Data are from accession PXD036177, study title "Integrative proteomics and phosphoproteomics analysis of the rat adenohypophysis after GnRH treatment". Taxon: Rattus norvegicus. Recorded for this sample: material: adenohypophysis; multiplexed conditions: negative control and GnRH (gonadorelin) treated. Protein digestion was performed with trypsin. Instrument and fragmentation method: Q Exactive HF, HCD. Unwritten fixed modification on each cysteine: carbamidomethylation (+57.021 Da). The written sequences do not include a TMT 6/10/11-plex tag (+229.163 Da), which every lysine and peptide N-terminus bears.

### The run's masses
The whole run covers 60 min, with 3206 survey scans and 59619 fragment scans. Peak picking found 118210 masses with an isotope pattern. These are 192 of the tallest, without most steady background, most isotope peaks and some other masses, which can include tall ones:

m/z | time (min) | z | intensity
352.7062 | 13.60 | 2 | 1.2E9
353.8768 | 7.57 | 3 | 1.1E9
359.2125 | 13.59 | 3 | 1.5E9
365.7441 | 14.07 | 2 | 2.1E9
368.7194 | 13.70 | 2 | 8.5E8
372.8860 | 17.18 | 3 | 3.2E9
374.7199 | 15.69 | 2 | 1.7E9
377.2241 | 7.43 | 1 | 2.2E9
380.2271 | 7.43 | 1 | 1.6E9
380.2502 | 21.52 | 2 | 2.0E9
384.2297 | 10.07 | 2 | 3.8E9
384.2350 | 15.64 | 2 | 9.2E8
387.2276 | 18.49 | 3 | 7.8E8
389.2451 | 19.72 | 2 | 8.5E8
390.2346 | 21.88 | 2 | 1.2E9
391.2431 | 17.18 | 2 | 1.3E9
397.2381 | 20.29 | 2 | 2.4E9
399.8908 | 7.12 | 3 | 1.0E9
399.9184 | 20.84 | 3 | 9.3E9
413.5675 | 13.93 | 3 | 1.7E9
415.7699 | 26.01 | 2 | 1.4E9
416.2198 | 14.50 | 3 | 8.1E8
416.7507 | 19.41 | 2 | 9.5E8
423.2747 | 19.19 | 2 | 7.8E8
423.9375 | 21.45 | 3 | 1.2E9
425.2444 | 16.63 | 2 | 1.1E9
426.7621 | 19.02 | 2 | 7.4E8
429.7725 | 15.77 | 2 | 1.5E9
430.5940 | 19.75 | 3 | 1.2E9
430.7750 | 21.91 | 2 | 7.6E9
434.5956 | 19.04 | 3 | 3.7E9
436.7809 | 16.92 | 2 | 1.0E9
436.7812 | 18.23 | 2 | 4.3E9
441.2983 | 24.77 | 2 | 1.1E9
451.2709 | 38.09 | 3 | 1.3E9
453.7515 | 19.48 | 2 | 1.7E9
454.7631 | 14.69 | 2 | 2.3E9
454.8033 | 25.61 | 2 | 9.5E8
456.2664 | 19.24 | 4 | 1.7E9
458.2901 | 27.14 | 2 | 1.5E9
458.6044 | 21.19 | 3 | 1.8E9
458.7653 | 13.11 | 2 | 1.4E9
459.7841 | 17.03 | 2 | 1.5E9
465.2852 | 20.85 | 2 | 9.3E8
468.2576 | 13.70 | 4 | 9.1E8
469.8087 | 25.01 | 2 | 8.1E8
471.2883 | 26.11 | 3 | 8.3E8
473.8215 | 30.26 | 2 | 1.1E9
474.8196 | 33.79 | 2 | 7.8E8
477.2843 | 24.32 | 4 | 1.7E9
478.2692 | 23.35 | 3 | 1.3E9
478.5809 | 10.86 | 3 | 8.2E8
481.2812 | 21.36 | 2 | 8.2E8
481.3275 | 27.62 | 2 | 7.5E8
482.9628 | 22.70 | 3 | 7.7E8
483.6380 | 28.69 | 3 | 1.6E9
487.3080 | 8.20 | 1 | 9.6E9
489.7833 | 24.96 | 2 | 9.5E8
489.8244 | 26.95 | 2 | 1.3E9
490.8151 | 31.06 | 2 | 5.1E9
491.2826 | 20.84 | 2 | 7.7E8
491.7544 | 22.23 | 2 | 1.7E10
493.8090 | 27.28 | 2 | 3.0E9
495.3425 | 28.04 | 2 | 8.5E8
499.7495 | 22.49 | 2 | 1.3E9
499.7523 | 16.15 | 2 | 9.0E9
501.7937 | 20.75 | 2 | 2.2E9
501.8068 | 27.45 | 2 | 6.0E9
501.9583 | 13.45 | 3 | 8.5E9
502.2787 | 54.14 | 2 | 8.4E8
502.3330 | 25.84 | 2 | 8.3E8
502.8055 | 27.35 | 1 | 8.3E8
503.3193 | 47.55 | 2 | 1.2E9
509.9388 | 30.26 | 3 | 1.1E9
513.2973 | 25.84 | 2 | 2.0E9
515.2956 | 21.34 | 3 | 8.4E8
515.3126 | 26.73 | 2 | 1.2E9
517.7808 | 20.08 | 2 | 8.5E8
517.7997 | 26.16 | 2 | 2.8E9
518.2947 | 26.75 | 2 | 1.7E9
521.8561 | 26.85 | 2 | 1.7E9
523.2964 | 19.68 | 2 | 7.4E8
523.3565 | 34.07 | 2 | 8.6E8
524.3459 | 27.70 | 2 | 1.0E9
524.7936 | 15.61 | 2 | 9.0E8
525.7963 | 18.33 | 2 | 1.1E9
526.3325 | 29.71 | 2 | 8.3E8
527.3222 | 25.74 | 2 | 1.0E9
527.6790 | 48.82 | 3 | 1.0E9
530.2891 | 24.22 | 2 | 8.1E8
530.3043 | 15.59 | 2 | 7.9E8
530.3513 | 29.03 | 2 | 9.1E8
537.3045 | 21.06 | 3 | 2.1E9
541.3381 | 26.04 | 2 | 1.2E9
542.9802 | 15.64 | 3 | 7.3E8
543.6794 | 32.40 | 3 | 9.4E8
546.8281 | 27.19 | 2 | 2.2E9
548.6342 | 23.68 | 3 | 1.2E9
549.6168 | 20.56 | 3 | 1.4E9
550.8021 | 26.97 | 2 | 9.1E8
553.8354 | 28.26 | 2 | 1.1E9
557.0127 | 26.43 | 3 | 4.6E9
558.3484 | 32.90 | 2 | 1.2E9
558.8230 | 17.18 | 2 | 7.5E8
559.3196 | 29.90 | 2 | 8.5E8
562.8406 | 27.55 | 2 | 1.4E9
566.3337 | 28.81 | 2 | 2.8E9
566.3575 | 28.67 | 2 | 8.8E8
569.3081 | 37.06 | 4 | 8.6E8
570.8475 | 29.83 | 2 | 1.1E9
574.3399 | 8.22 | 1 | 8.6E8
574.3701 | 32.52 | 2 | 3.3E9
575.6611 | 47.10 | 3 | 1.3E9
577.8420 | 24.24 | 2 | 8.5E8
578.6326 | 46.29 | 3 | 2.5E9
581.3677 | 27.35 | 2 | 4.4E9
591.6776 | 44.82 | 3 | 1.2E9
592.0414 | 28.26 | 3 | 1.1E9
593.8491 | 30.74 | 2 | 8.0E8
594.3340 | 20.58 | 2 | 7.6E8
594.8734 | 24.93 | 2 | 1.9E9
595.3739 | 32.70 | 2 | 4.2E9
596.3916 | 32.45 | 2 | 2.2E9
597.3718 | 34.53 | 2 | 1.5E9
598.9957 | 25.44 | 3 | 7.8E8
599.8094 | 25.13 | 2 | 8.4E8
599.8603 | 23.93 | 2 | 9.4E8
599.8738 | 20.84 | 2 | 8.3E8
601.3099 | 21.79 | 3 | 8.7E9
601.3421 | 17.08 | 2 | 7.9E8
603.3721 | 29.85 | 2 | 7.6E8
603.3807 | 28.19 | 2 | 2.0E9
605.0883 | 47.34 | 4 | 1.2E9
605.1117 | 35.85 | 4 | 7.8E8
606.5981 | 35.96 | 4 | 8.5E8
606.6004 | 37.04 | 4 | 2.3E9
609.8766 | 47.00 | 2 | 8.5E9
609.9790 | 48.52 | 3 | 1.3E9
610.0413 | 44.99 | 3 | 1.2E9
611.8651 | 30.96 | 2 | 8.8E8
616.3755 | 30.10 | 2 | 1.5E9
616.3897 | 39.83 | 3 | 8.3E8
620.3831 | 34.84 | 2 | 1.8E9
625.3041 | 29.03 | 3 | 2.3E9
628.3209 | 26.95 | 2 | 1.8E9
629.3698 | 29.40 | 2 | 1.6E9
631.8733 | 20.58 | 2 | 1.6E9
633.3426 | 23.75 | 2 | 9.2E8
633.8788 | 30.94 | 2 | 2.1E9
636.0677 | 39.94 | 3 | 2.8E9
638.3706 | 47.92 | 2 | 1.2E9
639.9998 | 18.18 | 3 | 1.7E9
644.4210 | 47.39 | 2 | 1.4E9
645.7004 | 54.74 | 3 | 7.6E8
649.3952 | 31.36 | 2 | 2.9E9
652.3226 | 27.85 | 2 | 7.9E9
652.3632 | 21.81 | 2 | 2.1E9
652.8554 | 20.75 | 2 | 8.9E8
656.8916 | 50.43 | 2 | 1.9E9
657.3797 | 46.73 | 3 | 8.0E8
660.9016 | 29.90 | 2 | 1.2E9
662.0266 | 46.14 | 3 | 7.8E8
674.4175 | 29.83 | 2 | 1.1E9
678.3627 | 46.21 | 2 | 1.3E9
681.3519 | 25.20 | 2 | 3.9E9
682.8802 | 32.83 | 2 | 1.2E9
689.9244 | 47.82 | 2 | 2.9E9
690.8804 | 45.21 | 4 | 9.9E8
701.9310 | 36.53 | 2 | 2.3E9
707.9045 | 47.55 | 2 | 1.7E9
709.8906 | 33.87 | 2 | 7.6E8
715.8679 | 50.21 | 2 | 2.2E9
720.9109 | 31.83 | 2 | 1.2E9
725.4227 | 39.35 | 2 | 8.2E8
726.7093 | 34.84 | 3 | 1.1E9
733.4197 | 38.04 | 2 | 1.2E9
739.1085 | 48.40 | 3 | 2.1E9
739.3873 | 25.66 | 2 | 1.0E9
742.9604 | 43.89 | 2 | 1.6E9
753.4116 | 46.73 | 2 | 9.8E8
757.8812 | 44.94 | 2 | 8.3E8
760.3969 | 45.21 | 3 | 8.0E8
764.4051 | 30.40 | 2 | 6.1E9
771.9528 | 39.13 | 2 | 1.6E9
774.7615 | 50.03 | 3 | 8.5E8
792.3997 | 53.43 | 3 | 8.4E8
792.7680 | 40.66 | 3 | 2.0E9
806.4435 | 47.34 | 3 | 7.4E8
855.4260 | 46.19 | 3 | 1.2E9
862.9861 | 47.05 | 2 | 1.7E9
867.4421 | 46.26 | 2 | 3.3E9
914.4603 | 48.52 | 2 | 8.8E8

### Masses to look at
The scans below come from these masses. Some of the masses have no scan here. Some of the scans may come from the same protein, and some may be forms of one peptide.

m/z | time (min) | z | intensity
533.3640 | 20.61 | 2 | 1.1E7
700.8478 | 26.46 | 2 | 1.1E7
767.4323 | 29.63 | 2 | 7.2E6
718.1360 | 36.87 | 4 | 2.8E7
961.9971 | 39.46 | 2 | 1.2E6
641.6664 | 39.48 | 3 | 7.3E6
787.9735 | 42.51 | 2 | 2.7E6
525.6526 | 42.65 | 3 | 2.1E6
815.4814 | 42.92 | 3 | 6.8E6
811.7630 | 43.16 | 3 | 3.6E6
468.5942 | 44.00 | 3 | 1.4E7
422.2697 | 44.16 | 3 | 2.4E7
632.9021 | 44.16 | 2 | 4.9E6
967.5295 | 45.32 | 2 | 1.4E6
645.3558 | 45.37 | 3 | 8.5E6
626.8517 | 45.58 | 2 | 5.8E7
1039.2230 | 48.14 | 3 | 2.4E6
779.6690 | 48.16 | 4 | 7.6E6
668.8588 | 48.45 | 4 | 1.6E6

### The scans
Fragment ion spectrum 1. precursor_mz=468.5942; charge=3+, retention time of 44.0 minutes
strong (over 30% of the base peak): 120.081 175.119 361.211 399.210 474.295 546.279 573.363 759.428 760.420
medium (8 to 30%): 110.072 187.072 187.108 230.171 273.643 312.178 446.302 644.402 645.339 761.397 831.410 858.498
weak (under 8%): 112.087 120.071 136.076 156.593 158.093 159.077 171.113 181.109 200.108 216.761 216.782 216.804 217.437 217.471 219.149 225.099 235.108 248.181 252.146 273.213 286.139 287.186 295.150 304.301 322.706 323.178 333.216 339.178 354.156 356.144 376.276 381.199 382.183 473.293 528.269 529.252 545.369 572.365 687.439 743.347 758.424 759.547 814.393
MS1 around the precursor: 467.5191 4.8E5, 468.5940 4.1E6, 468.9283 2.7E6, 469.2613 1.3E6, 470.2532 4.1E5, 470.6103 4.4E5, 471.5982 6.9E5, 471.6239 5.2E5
Fragment ions:
175.12 y1
312.18 y2
156.59 y2^2
399.21 y3
200.11 y3^2
546.28 y4
273.64 y4^2
323.18 y5^2
831.41 y7
361.21 b1
474.30 b2
573.36 b3
644.40 b4
759.43 b5
858.50 b6
158.09 y1-NH3
295.15 y2-NH3
381.20 y3-H2O
382.18 y3-NH3
528.27 y4-H2O
529.25 y4-NH3
743.35 y6-NH3
333.22 a1
446.30 a2
545.37 a3
159.08 AD-CO internal
171.11 VA internal
187.07 AD internal
225.10 SH internal
235.11 FS internal
286.14 VAD internal
110.07 Imm-H
112.09 Imm-R-NH3
120.08 Imm-F
230.17 tag ion
Top candidate: MIVADVFSHR
Probability: 99%
Also possible: none

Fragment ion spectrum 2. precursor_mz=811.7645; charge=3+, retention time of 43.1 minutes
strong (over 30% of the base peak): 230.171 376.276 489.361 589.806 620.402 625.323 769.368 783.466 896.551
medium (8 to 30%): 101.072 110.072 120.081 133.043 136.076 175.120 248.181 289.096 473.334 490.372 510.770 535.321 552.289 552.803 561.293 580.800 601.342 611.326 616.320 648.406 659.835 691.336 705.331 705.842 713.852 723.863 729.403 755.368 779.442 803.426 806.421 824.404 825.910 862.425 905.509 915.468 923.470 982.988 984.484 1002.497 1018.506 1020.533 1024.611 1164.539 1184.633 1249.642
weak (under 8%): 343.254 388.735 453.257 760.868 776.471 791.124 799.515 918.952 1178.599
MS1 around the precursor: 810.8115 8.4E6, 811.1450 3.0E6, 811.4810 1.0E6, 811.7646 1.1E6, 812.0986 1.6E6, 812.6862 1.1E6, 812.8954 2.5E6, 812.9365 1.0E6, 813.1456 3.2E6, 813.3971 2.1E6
Fragment ions:
376.28 y1
489.36 y2
620.40 y3
783.47 y4
896.55 y5
1024.61 y6
1184.63 y7
1018.51 y16^2
535.32 b3
648.41 b4
776.47 b6
388.74 b6^2
905.51 b7
453.26 b7^2
1020.53 b8
510.77 b8^2
561.29 b9^2
1178.60 b10
589.81 b10^2
1249.64 b11
625.32 b11^2
769.37 b13^2
825.91 b14^2
552.29 b9-H2O^2
580.80 b10-H2O^2
616.32 b11-H2O^2
289.10 CQ internal
101.07 Imm-Q
110.07 Imm-H
133.04 Imm-C(cam)
136.08 Imm-Y
230.17 tag ion
Top candidate: PAHIGAEDTGACQLYMLK
Probability: 99%
Also possible: none

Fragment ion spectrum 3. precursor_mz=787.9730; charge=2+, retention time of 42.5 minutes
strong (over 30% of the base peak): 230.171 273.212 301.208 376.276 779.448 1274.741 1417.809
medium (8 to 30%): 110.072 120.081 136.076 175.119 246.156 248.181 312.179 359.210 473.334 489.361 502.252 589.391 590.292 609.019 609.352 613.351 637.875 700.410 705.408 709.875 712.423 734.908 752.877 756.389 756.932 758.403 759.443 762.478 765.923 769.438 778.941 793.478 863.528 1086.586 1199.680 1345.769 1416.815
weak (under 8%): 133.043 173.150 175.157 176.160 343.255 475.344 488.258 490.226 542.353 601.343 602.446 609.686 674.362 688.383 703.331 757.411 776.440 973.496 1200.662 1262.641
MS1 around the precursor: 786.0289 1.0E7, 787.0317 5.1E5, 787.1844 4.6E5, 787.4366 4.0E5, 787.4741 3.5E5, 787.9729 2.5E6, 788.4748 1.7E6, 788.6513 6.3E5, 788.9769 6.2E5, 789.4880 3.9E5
Fragment ions:
376.28 y1
489.36 y2
602.45 y3
762.48 y4
863.53 y5
1274.74 y9
637.88 y9^2
301.21 b1
613.35 b4
712.42 b5
973.50 b7
1086.59 b8
1199.68 b9
273.21 a1
779.45 precursor-NH3^2
488.26 TCIL internal
133.04 Imm-C(cam)
230.17 tag ion
Top candidate: APTNVTCILK
Probability: 99%
Also possible: none

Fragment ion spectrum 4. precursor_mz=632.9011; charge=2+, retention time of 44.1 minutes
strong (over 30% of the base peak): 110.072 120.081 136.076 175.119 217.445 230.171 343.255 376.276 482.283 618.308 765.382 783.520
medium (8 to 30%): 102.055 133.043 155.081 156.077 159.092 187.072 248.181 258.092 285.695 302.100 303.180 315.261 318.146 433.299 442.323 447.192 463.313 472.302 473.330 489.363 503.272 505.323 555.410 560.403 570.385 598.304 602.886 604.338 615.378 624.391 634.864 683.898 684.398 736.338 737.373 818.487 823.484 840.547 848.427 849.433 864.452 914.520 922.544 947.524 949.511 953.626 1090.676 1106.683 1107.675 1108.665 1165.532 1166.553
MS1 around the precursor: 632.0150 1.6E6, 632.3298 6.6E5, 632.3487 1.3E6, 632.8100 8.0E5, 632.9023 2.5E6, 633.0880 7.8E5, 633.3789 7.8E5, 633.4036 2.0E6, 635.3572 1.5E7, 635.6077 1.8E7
Fragment ions:
175.12 y1
482.28 y4
823.48 y7
922.54 y8
343.26 b1
442.32 b2
555.41 b3
783.52 b5
840.55 b6
953.63 b7
1090.68 b8
315.26 a1
624.39 precursor-NH3^2
110.07 Imm-H
230.17 tag ion
Top candidate: LVLLDGIHR
Probability: 99%
Also possible: none

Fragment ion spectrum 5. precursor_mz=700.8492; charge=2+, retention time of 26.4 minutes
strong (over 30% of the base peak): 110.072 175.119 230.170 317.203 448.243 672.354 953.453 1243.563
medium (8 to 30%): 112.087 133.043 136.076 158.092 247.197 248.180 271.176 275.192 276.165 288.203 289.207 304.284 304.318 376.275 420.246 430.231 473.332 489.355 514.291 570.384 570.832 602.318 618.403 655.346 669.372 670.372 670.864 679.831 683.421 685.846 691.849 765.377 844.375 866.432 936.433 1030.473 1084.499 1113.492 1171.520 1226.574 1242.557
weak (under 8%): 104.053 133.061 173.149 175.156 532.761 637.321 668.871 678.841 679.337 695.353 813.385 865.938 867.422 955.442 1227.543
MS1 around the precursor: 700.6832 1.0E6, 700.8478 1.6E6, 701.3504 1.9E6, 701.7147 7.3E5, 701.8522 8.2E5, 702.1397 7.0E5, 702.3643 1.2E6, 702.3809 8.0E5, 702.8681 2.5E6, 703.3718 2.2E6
Fragment ions:
175.12 y1
288.20 y2
953.45 y8
1084.50 y9
317.20 b1
448.24 b2
602.32 b4
765.38 b5
866.43 b6
1113.49 b8
1226.57 b9
158.09 y1-NH3
271.18 y2-NH3
936.43 y8-NH3
430.23 b2-H2O
289.21 a1
420.25 a2
691.85 precursor-H2O^2
104.05 Imm-M
112.09 Imm-R-NH3
133.04 Imm-C(cam)
136.08 Imm-Y
230.17 tag ion
Top candidate: SMPGYTCSIR
Probability: 99%
Also possible: none

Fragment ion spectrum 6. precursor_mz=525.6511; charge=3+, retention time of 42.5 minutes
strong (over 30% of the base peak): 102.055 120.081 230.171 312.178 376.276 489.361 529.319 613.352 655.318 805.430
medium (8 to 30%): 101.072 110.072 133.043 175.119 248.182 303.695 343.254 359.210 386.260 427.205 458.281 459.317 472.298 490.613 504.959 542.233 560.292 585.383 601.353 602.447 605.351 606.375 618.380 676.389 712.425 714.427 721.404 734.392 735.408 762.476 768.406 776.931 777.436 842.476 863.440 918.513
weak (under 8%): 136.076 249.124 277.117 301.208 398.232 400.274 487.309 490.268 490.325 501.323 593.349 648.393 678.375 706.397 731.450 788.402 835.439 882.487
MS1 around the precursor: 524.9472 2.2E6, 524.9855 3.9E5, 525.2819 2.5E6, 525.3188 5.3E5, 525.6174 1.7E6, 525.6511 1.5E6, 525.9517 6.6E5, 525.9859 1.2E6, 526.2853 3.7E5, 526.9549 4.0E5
The same neutral mass as scan 3, at another charge and at about the same time. The peaks in common include scan 3's b1, b4, b5, y1, y2, y3 and y4.
Fragment ions:
376.28 y1
489.36 y2
602.45 y3
762.48 y4
301.21 b1
613.35 b4
712.43 b5
133.04 Imm-C(cam)
230.17 tag ion
Top candidate: APTNVTCILK
Probability: 99%
Also possible: none

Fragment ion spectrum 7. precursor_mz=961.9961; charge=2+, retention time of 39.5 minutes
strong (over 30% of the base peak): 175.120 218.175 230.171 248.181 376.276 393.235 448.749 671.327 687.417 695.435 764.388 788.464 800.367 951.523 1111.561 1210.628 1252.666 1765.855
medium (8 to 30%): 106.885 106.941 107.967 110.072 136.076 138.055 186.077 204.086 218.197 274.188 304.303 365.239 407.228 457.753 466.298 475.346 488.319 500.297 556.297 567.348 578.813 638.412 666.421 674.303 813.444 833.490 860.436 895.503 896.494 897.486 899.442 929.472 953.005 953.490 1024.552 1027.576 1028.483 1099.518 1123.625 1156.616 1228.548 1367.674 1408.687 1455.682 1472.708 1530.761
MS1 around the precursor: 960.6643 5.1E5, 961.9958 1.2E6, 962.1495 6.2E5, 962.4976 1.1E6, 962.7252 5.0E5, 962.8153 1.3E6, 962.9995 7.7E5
Fragment ions:
376.28 y1
475.35 y2
638.41 y3
695.44 y4
895.50 y6
1024.55 y7
1123.63 y8
1252.67 y9
1367.67 y10
1530.76 y11
393.24 b1
556.30 b2
671.33 b3
800.37 b4
899.44 b5
1028.48 b6
1099.52 b7
1228.55 b8
365.24 a1
953.01 precursor-H2O^2
953.49 precursor-NH3^2
136.08 Imm-Y
230.17 tag ion
Top candidate: YYDEVEAEGYVK
Probability: 99%
Also possible: none
Likely interfering peptide: VHTVM[Oxidation]TLEQQDM[Oxidation]VCYTAQTLVR (3+, m/z 962.15): y1 175.12, y2 274.19, b2 466.30, y4 488.32, b3 567.35, y6 687.42, y7 788.46, y8 951.52, y9 1111.56, y10 1210.63

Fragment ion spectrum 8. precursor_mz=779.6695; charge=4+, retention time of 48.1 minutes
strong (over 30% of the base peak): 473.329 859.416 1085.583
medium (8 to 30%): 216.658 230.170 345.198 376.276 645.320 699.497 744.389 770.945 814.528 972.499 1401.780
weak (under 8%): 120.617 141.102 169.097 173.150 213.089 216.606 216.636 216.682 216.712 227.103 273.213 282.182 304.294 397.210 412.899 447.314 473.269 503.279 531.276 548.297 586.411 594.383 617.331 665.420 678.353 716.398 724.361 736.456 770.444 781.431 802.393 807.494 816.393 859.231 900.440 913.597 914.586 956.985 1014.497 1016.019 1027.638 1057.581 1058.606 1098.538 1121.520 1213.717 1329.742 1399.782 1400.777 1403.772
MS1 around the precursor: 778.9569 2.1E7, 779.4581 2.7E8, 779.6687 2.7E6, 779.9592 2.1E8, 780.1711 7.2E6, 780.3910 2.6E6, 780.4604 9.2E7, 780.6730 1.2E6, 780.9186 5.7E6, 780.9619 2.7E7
Fragment ions:
376.28 y1
447.31 y2
594.38 y3
665.42 y4
736.46 y5
807.49 y6
345.20 b1
816.39 b13^2
900.44 b15^2
956.99 b16^2
1014.50 b17^2
1098.54 b19^2
230.17 tag ion
Top candidate: DYTRPDLPSGDGQPALDPAIAAAFAK
Probability: 90%
Also possible: none
Likely interfering peptide: DWNVDLIPK (2+, m/z 779.46): y2 473.33, b2 531.28, y3 586.41, b3 645.32, y4 699.50, b4 744.39, y5 814.53, b5 859.42, y6 913.60, b6 972.50, y7 1027.64, b7 1085.58, y8 1213.72

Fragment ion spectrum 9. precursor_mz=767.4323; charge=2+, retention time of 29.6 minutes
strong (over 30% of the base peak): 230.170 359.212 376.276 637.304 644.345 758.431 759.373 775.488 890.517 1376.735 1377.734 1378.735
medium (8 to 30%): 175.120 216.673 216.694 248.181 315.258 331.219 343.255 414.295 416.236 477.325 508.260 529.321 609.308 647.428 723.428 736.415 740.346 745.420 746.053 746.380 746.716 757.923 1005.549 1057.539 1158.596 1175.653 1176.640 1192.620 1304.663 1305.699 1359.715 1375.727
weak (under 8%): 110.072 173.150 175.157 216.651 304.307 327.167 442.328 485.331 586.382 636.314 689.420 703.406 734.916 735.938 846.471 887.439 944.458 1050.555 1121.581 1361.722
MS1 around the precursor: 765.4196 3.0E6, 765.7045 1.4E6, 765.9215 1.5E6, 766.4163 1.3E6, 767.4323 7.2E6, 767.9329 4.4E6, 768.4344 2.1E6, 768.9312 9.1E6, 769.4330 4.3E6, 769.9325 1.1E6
Fragment ions:
376.28 y1
477.33 y2
647.43 y4
775.49 y5
890.52 y6
1005.55 y7
1175.65 y9
359.21 b1
416.24 b2
529.32 b3
644.35 b4
759.37 b5
887.44 b6
944.46 b7
1057.54 b8
1158.60 b9
331.22 a1
758.43 precursor-H2O^2
230.17 tag ion
Top candidate: EGLDDQGLTK
Probability: 99%
Also possible: none

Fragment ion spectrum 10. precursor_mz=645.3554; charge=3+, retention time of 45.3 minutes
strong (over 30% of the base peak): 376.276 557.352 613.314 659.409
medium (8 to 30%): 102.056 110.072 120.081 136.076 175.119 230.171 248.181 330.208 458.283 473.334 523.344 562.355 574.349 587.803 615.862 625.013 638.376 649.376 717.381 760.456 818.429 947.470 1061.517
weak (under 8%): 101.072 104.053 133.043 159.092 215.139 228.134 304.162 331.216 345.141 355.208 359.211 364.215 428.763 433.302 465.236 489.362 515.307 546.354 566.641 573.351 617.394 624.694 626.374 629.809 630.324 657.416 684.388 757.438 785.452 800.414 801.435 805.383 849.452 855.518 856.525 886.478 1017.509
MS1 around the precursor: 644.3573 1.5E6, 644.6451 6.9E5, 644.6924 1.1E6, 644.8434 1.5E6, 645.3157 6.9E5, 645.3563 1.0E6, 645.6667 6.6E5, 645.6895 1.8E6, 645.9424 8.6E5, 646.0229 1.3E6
Fragment ions:
376.28 y1
562.36 y2
659.41 y3
330.21 y3^2
760.46 y4
359.21 b1
458.28 b2
557.35 b3
717.38 b4
818.43 b5
947.47 b6
1061.52 b7
428.76 y5-NH3^2
800.41 b5-H2O
331.22 a1
215.14 LT internal
228.13 NL internal
345.14 TEN internal
102.06 Imm-E
133.04 Imm-C(cam)
159.09 Imm-W
230.17 tag ion
Top candidate: EVVCTENLTPWK
Probability: 99%
Also possible: none

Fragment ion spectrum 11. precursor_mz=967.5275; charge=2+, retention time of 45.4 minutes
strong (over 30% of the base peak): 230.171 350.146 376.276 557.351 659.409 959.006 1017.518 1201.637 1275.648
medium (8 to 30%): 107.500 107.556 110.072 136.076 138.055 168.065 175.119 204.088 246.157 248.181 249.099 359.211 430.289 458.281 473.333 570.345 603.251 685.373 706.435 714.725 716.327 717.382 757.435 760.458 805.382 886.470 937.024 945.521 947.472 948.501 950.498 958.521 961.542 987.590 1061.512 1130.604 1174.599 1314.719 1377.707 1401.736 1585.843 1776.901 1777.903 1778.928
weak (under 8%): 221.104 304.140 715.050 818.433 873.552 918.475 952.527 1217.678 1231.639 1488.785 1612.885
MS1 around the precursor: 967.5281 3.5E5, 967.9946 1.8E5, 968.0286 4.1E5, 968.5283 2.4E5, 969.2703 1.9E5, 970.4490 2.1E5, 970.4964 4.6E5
Same neutral mass as scan 10, in a different charge state and at about the same time. Shared peaks include that scan's b3, b4, b5, b6, b7, y1, y3 and y4.
Fragment ions:
376.28 y1
659.41 y3
760.46 y4
987.59 y6
1217.68 y8
1377.71 y9
359.21 b1
458.28 b2
557.35 b3
717.38 b4
818.43 b5
947.47 b6
1061.51 b7
1174.60 b8
1275.65 b9
430.29 a2
958.52 precursor-H2O^2
959.01 precursor-NH3^2
230.17 tag ion
Top candidate: EVVCTENLTPWK
Probability: 99%
Also possible: none

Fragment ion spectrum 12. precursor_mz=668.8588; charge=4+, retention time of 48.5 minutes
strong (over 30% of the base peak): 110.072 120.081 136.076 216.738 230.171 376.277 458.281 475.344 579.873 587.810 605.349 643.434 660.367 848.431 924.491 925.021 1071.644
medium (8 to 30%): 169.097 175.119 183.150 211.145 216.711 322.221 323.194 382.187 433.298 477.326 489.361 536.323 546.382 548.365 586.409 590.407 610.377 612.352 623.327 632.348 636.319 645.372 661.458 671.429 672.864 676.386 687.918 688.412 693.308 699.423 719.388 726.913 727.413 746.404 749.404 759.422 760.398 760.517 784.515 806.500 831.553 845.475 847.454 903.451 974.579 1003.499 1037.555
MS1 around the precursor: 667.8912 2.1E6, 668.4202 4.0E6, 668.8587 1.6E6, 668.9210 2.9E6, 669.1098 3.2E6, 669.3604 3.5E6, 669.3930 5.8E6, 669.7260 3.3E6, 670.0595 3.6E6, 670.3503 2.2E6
Fragment ions:
376.28 y1
475.34 y2
546.38 y3
643.43 y4
322.22 y4^2
974.58 y7
1071.64 y8
536.32 y8^2
726.91 y11^2
458.28 b2
605.35 b3
719.39 b4
847.45 b5
382.19 PFH internal
110.07 Imm-H
120.08 Imm-F
230.17 tag ion
727.41 y11^2 M+1
Top candidate: DLFNQCNVPFHPPSFPAVK
Probability: 99%
Also possible: none

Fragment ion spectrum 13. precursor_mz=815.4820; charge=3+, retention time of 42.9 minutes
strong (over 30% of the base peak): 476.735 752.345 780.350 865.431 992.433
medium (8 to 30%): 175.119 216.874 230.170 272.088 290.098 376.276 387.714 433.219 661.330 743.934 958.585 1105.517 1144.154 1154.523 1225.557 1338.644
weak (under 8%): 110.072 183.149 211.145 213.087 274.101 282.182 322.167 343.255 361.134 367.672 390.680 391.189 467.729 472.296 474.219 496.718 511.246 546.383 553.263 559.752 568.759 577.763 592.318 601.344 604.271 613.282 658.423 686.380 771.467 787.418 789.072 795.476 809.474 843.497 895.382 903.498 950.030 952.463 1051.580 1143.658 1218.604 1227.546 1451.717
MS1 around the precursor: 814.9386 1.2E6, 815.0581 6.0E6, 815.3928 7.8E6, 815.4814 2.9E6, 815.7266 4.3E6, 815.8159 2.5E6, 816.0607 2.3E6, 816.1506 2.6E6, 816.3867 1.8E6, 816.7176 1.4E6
Fragment ions:
376.28 y1
546.38 y3
958.59 y7
658.42 y8^2
771.47 y10^2
843.50 y12^2
1051.58 y16^2
343.26 b1
472.30 b2
903.50 b7
743.93 b10^2
950.03 b14^2
809.47 precursor-H2O^3
230.17 tag ion
Top candidate: LESTVGSPEKPLSDLGK
Probability: 90%
Also possible: none

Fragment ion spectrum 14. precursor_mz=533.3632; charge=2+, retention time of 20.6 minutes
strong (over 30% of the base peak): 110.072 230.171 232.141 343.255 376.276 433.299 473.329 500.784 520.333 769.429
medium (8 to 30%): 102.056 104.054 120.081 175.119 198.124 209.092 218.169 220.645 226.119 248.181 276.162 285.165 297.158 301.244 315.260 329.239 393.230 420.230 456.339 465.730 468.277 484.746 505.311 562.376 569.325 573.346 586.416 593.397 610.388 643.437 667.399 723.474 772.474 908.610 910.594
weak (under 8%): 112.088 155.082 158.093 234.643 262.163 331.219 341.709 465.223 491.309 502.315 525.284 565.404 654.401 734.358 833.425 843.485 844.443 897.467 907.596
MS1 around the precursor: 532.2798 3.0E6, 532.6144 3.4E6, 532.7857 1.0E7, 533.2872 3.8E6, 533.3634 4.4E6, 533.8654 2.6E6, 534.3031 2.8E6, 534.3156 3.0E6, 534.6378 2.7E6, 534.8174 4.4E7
Fragment ions: nothing assigned
Top candidate: unknown

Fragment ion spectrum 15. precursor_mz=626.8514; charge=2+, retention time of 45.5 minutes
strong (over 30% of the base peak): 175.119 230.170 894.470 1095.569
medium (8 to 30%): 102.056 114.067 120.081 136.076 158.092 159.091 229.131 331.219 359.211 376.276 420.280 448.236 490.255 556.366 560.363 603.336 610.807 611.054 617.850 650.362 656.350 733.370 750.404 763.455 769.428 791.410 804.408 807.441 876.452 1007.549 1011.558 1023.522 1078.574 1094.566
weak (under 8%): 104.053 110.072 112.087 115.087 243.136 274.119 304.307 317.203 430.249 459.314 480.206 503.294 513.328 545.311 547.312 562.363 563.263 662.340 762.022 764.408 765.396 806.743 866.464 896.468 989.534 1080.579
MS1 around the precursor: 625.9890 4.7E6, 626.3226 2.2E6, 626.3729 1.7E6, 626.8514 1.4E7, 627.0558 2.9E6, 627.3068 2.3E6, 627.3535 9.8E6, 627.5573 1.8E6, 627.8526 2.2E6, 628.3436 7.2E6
Fragment ions:
175.12 y1
503.29 y5
650.36 y6
763.46 y7
359.21 b1
490.26 b2
603.34 b3
750.40 b4
807.44 b5
894.47 b6
1007.55 b7
1078.57 b8
158.09 y1-NH3
229.13 y2-NH3
876.45 b6-H2O
989.53 b7-H2O
331.22 a1
866.46 a6
617.85 precursor-H2O^2
102.06 Imm-E
104.05 Imm-M
112.09 Imm-R-NH3
120.08 Imm-F
230.17 tag ion
Top candidate: EMLFGSLAR
Probability: 99%
Also possible: none

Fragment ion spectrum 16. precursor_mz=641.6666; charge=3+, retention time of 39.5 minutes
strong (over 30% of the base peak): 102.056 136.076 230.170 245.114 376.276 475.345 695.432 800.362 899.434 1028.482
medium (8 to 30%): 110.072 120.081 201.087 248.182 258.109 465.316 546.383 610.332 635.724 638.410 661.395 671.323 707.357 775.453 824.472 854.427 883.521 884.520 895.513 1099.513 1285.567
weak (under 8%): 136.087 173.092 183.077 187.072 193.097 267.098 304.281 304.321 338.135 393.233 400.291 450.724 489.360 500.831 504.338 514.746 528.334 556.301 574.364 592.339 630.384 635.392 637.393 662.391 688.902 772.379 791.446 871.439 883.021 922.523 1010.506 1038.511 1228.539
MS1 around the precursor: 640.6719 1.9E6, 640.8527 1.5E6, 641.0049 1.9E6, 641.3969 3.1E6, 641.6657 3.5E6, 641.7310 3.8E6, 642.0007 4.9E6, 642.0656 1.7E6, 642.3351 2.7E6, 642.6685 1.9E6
Same neutral mass as scan 7, in a different charge state and at about the same time. Shared peaks include scan 7's b6, b7, b8, y1, y2, y3, y4 and y6.
Fragment ions:
376.28 y1
475.35 y2
638.41 y3
695.43 y4
824.47 y5
895.51 y6
393.23 b1
556.30 b2
671.32 b3
800.36 b4
899.43 b5
1028.48 b6
1099.51 b7
1228.54 b8
1285.57 b9
871.44 a5
173.09 EA-CO internal
183.08 EA-H2O internal
187.07 EG internal
201.09 EA internal
258.11 AEG internal
102.06 Imm-E
136.08 Imm-Y
230.17 tag ion
Top candidate: YYDEVEAEGYVK
Probability: 99%
Also possible: none

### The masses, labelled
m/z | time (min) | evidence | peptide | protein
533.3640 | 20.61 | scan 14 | unassigned | -
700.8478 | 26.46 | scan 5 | SMPGYTCSIR | Twf1
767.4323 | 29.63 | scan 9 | EGLDDQGLTK | Ptbp2
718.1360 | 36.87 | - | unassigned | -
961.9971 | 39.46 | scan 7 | YYDEVEAEGYVK | Usp11
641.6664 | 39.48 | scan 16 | YYDEVEAEGYVK | Usp11
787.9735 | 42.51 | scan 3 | APTNVTCILK | Vwa8
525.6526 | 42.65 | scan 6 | APTNVTCILK | Vwa8
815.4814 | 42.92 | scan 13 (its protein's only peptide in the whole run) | LESTVGSPEKPLSDLGK | Kat8 (rests on one peptide)
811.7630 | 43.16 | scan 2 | PAHIGAEDTGACQLYMLK | Vwa8
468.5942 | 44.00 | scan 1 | MIVADVFSHR | Usp11
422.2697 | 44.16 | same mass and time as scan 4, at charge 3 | LVLLDGIHR | Vwa8
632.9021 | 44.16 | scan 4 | LVLLDGIHR | Vwa8
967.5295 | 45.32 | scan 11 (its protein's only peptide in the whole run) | EVVCTENLTPWK | Pigt (rests on one peptide)
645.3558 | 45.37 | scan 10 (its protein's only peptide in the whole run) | EVVCTENLTPWK | Pigt (rests on one peptide)
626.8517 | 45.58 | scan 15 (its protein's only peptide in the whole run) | EMLFGSLAR | Nrdc (rests on one peptide)
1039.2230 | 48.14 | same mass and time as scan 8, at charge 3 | DYTRPDLPSGDGQPALDPAIAAAFAK | Ptbp2
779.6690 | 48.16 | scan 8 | DYTRPDLPSGDGQPALDPAIAAAFAK | Ptbp2
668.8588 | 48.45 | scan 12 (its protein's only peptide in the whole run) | DLFNQCNVPFHPPSFPAVK | Nifk (rests on one peptide)

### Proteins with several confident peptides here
- Scans 1, 7 and 16: 2 peptides of Ubiquitin carboxyl-terminal hydrolase 11 (Usp11, Q5D006). These scans cover residues 488-497 and 714-725 of its 921 residues.
- Scans 2, 3, 4 and 6: 3 peptides of von Willebrand factor A domain-containing protein 8 (Vwa8, A0A0G2K3W1). These scans cover residues 509-517, 851-860 and 1295-1312 of its 1905 residues.
- Scans 8 and 9: 2 peptides of Polypyrimidine tract-binding protein 2 (Ptbp2, Q66H20). These scans cover residues 271-296 and 420-429 of its 531 residues.